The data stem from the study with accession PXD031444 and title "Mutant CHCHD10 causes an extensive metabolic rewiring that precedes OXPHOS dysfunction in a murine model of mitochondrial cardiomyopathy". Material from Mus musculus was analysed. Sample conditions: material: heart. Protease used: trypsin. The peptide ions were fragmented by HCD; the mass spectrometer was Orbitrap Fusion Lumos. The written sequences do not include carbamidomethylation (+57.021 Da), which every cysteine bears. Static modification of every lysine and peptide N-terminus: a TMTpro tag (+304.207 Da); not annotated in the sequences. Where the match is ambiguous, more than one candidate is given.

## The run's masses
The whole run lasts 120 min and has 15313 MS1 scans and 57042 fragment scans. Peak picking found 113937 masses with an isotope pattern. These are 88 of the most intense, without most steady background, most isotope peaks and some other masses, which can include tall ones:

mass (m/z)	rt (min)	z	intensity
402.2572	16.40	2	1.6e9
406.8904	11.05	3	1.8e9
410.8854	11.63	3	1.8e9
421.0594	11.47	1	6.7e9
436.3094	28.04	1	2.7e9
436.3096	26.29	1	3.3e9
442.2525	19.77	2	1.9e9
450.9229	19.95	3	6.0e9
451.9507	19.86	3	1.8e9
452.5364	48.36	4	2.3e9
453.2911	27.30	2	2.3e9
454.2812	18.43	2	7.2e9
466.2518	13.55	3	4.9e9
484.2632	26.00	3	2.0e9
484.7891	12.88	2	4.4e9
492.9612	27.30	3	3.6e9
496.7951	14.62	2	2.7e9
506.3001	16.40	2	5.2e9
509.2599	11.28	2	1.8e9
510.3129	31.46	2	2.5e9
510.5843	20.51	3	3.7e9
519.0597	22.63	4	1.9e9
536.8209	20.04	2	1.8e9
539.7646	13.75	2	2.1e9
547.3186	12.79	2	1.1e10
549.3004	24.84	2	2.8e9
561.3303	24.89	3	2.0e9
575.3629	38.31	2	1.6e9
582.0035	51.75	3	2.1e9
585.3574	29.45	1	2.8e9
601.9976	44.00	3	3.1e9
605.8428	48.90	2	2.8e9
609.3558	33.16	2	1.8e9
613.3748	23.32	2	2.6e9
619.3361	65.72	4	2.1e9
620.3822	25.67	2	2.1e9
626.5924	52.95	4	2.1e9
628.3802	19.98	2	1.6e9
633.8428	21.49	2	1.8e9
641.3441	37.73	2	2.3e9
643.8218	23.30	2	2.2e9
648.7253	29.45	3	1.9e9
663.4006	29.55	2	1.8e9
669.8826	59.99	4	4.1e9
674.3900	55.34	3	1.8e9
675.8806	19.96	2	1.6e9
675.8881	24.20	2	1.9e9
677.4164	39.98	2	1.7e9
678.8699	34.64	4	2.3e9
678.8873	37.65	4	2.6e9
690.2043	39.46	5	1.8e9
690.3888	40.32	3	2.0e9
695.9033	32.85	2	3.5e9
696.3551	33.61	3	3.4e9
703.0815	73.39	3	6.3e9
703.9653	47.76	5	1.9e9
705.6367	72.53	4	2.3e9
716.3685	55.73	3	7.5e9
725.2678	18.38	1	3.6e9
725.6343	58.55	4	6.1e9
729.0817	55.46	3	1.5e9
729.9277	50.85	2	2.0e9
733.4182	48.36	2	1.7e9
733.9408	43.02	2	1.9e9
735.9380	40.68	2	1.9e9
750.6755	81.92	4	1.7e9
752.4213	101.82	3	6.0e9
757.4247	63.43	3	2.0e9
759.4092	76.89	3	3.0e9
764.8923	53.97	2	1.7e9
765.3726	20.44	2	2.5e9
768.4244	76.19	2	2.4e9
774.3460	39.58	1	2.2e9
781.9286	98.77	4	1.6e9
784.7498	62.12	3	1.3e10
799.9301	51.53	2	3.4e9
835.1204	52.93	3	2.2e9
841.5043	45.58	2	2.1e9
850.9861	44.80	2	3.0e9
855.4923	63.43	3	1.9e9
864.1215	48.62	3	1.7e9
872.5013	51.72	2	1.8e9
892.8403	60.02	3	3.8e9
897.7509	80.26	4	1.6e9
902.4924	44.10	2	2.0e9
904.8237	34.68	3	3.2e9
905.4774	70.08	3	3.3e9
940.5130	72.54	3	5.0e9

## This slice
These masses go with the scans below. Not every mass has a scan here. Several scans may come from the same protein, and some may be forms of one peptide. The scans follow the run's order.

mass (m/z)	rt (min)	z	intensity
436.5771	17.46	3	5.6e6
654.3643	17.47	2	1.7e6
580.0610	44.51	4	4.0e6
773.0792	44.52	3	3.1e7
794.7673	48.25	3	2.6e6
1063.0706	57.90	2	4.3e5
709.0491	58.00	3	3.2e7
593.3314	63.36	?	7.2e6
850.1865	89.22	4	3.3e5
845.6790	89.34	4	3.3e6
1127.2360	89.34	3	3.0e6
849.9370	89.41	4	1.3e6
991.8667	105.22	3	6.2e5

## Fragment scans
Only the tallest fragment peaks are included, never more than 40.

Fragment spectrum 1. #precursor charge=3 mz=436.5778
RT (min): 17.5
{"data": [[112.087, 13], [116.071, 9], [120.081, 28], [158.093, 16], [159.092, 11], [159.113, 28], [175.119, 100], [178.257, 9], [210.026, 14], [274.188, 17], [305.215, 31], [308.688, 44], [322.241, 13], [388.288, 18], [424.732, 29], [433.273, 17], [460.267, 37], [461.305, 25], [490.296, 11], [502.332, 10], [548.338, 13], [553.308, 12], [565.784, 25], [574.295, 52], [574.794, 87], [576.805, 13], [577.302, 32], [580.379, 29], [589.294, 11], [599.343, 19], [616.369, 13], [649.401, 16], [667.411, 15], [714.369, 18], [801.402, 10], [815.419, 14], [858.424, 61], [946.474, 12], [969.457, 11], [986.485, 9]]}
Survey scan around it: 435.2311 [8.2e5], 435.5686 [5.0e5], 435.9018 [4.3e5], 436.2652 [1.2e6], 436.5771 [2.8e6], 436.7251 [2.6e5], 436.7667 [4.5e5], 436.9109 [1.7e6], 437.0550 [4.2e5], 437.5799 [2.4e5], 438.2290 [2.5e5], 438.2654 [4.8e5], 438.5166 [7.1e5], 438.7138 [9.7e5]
Proposed peptides:
1. QGSDRWVR | 99%
Protein: Titin (Ttn, A2ASS6)
Peak assignments:
y1 175.119
y7-NH3 858.424
y4(2+) 308.688
y3 460.267
whole tag 305.215
b5(2+) 424.732
y4-NH3 599.343
y5-NH3 714.369
b1 433.273
y2 274.188
y1-NH3 158.093
imm(R-NH3) 112.087
y4 616.369
imm(W) 159.092
b2 490.296
y6-NH3 801.402

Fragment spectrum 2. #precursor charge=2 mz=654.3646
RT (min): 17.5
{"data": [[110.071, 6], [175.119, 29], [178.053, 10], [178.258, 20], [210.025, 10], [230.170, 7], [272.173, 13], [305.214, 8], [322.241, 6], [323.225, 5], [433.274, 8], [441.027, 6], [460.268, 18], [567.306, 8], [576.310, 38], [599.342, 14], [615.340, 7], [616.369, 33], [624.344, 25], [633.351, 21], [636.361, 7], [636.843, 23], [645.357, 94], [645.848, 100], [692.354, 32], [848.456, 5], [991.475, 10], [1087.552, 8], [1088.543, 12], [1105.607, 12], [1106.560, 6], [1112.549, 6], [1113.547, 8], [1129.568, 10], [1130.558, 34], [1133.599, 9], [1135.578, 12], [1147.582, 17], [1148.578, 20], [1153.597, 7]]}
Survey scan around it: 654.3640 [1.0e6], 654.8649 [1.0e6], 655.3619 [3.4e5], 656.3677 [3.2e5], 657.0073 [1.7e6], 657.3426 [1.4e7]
The same neutral mass as scan 1, at another charge and at about the same time. Shared peaks include scan 1's b1, y1, y3 and y4.
Proposed peptides:
1. QGSDRWVR | 90%
Protein: Titin (Ttn, A2ASS6)
Peak assignments:
precursor-NH3(2+) 645.848
precursor-H2O(2+) 645.357
y4 616.369
b4 692.354
y1 175.119
y3 460.268
y4-NH3 599.342
a7 1105.607
b7 1133.599
b7(2+) 567.306
whole tag 305.214
b1 433.274
b5 848.456

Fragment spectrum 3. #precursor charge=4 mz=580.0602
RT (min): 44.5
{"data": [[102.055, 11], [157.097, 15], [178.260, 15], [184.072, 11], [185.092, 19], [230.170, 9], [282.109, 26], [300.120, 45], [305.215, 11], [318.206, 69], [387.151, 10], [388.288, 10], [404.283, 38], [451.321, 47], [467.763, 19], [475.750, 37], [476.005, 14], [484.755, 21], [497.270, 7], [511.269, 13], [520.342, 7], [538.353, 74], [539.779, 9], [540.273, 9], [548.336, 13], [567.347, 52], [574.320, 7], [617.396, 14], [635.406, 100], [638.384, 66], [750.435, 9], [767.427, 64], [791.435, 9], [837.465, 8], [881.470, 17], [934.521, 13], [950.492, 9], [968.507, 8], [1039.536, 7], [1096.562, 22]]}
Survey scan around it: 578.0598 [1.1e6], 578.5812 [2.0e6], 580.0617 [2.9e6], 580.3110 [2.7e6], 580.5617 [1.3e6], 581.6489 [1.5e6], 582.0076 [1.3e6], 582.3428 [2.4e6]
Proposed peptides:
1. VYAENSAGLSSPSDPSK | 99%
Protein: Titin (Ttn, A2ASS6)
Peak assignments:
y3 635.406
y2 538.353
y3(2+) 318.206
b3 638.384
b4 767.427
b2 567.347
y1 451.321
int(PSD) 300.120
b1 404.283
int(PSD-H2O) 282.109
b8 1096.562
int(SP) 185.092
y6(2+) 467.763
b5 881.470
int(SP-CO) 157.097
y3-H2O 617.396
y6 934.521
imm(E) 102.055
whole tag 305.215
int(SPSD) 387.151
b6-H2O 950.492
y4 750.435
y5 837.465
b6 968.507
b7 1039.536
y2-H2O 520.342

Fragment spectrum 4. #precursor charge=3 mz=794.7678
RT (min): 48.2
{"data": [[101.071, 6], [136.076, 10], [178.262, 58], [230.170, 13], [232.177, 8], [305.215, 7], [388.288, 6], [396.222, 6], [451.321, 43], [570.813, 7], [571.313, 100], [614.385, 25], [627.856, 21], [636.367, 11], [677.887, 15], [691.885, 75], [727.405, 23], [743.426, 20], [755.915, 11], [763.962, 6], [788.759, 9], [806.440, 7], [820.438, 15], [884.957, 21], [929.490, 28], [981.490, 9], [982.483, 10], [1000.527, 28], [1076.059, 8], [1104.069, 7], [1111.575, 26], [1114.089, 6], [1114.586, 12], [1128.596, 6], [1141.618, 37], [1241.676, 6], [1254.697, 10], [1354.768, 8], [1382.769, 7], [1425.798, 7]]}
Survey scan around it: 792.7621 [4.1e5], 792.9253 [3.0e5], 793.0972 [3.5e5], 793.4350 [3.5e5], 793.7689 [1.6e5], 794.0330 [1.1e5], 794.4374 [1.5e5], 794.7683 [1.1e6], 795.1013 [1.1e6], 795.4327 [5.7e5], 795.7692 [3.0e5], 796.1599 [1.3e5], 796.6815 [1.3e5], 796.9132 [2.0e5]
Proposed peptides:
1. TRYTVTDLQAGEEYK | 99%
Protein: Titin (Ttn, A2ASS6)
Peak assignments:
b7(2+) 571.313
b9(2+) 691.885
y1 451.321
b7 1141.618
y6 1000.527
y5 929.490
y2 614.385
b10(2+) 727.405
b13(2+) 884.957
b8(2+) 627.856
y3 743.426
b12(2+) 820.438
b11(2+) 755.915
b8 1254.697
imm(Y) 136.076
precursor-H2O(3+) 788.759
a9 1354.768
b9 1382.769
whole tag 305.215
imm(Q) 101.071
y8 1241.676
y7 1128.596

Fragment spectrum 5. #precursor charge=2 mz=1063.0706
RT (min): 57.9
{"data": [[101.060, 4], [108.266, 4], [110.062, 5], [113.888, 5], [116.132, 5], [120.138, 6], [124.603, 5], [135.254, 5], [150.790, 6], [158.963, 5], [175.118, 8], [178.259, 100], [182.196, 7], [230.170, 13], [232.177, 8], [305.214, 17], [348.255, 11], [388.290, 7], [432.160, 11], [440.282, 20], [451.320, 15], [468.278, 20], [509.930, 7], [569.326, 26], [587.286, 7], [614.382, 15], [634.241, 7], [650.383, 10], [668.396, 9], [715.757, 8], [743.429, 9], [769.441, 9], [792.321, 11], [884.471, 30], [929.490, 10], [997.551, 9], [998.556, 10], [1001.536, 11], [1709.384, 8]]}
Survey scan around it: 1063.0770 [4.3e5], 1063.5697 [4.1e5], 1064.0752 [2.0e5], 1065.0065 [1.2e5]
Against scan 4, this peptide measures about 257.15 Da lighter. Shared peaks include that scan's y1, y2, y3 and y5. Shifted by that mass: scan 4's b7 to 884.471 (b5 here), b8 to 997.551 (b6 here).
Proposed peptides:
1. YTVTDLQAGEEYK | 99%
Protein: Titin (Ttn, A2ASS6)
Peak assignments:
b5 884.471
b2 569.326
b1 468.278
a1 440.282
whole tag 305.214
y1 451.320
y2 614.382
y5 929.490
b3-H2O 650.383
b6+i 998.556
y3 743.429
b6 997.551
b4 769.441
b3 668.396

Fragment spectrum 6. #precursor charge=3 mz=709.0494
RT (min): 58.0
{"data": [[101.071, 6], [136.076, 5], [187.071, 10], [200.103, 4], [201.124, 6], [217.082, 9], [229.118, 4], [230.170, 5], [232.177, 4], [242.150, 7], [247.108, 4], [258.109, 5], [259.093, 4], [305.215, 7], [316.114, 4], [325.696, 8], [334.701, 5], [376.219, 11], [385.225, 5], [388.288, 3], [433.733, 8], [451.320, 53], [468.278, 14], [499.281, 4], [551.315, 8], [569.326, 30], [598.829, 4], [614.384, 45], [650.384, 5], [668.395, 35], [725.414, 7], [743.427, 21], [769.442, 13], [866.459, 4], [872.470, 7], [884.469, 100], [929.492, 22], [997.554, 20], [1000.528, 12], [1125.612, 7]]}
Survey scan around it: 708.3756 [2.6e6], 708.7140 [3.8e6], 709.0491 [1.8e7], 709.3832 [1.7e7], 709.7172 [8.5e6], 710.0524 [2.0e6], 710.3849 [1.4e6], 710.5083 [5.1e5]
The same neutral mass as scan 5, in a different charge state and at about the same time. Recurring here: scan 5's b3, b4, b5, b6, y1, y2, y3 and y5.
Proposed peptides:
1. YTVTDLQAGEEYK | 99%
Protein: Titin (Ttn, A2ASS6)
Peak assignments:
b5 884.469
y1 451.320
y2 614.384
b3 668.395
b2 569.326
y5 929.492
y3 743.427
b6 997.554
b1 468.278
b4 769.442
y6 1000.528
int(GE) 187.071
int(TD) 217.082
b2-H2O 551.315
b7 1125.612
int(LQ) 242.150
whole tag 305.215
y3-H2O 725.414
y4 872.470
int(TV) 201.124
imm(Q) 101.071
imm(Y) 136.076
b3-H2O 650.384
int(AGE) 258.109
int(GEE) 316.114
int(EE) 259.093
b5-H2O 866.459
int(QA) 200.103
int(DL) 229.118

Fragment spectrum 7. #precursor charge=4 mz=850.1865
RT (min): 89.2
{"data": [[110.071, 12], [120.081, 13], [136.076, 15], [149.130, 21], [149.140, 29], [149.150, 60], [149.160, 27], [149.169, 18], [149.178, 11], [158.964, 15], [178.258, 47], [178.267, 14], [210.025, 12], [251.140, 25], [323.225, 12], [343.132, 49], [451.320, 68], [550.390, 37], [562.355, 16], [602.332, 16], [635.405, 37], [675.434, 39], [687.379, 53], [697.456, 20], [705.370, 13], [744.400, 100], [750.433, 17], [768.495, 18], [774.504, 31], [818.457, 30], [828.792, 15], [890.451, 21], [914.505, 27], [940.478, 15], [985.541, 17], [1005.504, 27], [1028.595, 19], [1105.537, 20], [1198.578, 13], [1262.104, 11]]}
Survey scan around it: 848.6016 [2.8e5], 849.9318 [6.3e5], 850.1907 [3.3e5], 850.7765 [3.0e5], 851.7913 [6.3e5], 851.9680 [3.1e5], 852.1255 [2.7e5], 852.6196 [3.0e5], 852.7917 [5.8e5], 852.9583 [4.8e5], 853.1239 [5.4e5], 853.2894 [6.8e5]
Proposed peptides:
1. VTGLVEGNEYEFHVM[+15.9949]AENAAGIGPASGISR as its M+2 isotope | 80%
2. something unlisted | 20%
Protein: Titin (Ttn, A2ASS6), if the peptide is right
Peak assignments:
y8 744.400
y7 687.379
b4 675.434
b5 774.504
y10 914.505
y5-H2O(2+) 251.140
b13(2+) 890.451
y11 985.541
b3 562.355
imm(Y) 136.076
imm(F) 120.081
imm(H) 110.071

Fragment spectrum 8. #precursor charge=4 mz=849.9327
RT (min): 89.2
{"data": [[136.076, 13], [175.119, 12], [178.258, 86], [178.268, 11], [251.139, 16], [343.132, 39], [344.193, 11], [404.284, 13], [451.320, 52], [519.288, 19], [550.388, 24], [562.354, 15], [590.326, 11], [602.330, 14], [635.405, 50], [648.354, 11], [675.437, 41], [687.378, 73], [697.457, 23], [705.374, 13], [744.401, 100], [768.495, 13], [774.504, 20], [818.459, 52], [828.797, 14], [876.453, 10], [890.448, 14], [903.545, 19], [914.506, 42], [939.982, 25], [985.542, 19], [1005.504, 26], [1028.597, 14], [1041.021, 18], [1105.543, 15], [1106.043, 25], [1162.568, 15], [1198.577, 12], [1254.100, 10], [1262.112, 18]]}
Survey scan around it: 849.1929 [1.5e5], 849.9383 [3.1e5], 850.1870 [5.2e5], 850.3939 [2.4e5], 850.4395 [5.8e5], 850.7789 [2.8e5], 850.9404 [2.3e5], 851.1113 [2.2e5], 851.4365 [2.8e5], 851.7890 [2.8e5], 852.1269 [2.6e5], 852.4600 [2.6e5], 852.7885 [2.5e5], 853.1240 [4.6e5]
Proposed peptides:
1. VTGLVEGNEYEFHVM[+15.9949]AENAAGIGPASGISR as its M+1 isotope | 85%
2. something unlisted | 15%
Protein: Titin (Ttn, A2ASS6)
Peak assignments:
y8 744.401
y7 687.378
y10 914.506
b4 675.437
b14(2+) 939.982
b5 774.504
y5 519.288
y11 985.542
b6 903.545
b3 562.354
b13(2+) 890.448
b1 404.284
imm(Y) 136.076
y1 175.119
y6 590.326
y7(2+) 344.193

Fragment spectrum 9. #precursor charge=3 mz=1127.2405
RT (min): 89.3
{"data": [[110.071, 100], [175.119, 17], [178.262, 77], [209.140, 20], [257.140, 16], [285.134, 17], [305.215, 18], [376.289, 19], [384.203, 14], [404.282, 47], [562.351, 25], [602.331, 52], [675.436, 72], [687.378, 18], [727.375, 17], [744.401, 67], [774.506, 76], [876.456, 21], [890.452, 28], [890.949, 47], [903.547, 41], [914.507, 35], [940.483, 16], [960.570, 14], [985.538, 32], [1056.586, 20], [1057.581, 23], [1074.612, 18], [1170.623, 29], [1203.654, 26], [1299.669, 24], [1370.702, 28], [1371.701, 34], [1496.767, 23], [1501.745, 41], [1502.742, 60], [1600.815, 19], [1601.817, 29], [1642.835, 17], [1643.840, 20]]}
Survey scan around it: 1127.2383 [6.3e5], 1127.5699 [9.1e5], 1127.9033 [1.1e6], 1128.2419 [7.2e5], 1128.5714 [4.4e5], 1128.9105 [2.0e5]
Proposed peptides:
1. VTGLVEGNEYEFHVMAENAAGIGPASGISR | 99%
Protein: Titin (Ttn, A2ASS6)
Peak assignments:
imm(H) 110.071
b5 774.506
b4 675.436
y8 744.401
y16+i 1502.742
b13(2+)+i 890.949
b1 404.282
y16 1501.745
b6 903.547
y10 914.507
y15+i 1371.701
y11 985.538
y13 1170.623
y17+i 1601.817
y15 1370.702
b13(2+) 890.452
b9 1203.654
b3 562.351
y14 1299.669
b8-NH3 1057.581
y12 1056.586
b12+i 1643.840
a1 376.289
y17 1600.815
b8 1074.612
whole tag 305.215
y7 687.378
y8-NH3 727.375
int(FH) 285.134
y1 175.119
b12 1642.835
int(FH-CO) 257.140
int(FHV) 384.203
b7 960.570

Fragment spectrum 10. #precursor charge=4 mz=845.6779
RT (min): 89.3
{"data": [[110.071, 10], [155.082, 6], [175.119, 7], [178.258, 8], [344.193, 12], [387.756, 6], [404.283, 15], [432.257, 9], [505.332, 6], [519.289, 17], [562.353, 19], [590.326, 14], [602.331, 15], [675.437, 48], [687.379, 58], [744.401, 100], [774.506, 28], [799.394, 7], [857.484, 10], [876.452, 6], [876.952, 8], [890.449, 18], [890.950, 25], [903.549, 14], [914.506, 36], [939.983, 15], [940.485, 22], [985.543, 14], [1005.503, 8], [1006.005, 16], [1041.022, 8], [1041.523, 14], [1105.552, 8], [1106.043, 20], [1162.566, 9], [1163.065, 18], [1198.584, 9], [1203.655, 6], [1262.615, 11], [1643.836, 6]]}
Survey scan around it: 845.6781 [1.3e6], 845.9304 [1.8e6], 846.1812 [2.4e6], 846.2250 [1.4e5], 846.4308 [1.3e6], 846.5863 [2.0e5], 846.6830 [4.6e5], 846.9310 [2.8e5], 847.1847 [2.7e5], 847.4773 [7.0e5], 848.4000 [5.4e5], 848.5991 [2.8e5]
The same neutral mass as scan 9, in a different charge state and at about the same time. The peaks in common include scan 9's b6, b9, b13(2+), y1, y7, y8, y10 and y11.
Proposed peptides:
1. VTGLVEGNEYEFHVMAENAAGIGPASGISR | 99%
Protein: Titin (Ttn, A2ASS6)
Peak assignments:
y8 744.401
y7 687.379
b4 675.437
y10 914.506
b5 774.506
b13(2+)+i 890.950
b14(2+)+i 940.485
b3 562.353
b13(2+) 890.449
b18(2+)+i 1163.065
y5 519.289
b15(2+)+i 1006.005
b1 404.283
b14(2+) 939.983
b6 903.549
y11 985.543
b16(2+)+i 1041.523
y6 590.326
y7(2+) 344.193
imm(H) 110.071
y9 857.484
y4 432.257
b18(2+) 1162.566
b17(2+) 1105.552
b16(2+) 1041.022
b15(2+) 1005.503
y1 175.119
b9 1203.655
b2 505.332
int(GP) 155.082

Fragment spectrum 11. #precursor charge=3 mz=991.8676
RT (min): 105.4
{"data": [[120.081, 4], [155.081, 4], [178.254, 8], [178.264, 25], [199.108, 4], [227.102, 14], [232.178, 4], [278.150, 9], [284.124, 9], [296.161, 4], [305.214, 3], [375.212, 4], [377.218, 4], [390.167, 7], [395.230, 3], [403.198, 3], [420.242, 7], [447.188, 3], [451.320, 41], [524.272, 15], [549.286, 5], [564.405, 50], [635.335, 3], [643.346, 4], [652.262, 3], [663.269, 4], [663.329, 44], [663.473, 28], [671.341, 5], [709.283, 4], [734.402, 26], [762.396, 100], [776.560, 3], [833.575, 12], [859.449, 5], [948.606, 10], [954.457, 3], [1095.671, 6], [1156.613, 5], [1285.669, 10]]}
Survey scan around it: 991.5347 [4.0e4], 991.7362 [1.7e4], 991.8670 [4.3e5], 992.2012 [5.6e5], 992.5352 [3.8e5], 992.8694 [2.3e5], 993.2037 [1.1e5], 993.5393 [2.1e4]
Proposed peptides:
1. DENVPPTVEFGPEYFDGLVIK | 99%
Protein: Titin (Ttn, A2ASS6)
Peak assignments:
b4 762.396
y2 564.405
b3 663.329
y1 451.320
y3 663.473
y10-NH3(2+) 734.402
int(PPTVE) 524.272
int(PE) 227.102
y5 833.575
y6 948.606
b9 1285.669
int(PPT-H2O) 278.150
int(GPE) 284.124
int(PEY) 390.167
b1 420.242
y7 1095.671
b8 1156.613
b5 859.449
b2 549.286
int(PPTVEF) 671.341
int(PEYFDG) 709.283
imm(F) 120.081
int(PPT) 296.161
int(GP) 155.081
int(PT) 199.108
int(VPPT) 395.230
a3 635.335
int(PEYFD) 652.262
int(GPEY) 447.188
y4 776.560
whole tag 305.214

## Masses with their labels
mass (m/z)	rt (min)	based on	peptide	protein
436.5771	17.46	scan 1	QGSDRWVR	Ttn
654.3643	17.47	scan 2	QGSDRWVR	Ttn
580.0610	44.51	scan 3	VYAENSAGLSSPSDPSK	Ttn
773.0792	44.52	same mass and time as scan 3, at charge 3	VYAENSAGLSSPSDPSK	Ttn
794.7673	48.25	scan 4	TRYTVTDLQAGEEYK	Ttn
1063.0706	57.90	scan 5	YTVTDLQAGEEYK	Ttn
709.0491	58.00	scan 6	YTVTDLQAGEEYK	Ttn
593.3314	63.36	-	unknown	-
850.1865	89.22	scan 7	VTGLVEGNEYEFHVM[+15.9949]AENAAGIGPASGISR as its M+2 isotope (uncertain)	Ttn, if the peptide is right
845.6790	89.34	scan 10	VTGLVEGNEYEFHVMAENAAGIGPASGISR	Ttn
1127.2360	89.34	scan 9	VTGLVEGNEYEFHVMAENAAGIGPASGISR	Ttn
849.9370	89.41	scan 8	VTGLVEGNEYEFHVM[+15.9949]AENAAGIGPASGISR as its M+1 isotope	Ttn
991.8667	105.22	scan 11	DENVPPTVEFGPEYFDGLVIK	Ttn

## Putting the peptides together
- Scans 1, 2, 3, 4, 5, 6, 8, 9, 10 and 11: 6 peptides of Titin (Ttn, A2ASS6). These scans cover residues 29620-29636, 29684-29691, 29740-29760, 30003-30032 and 30100-30114 of its 35213 residues. Scan 7 may belong here too.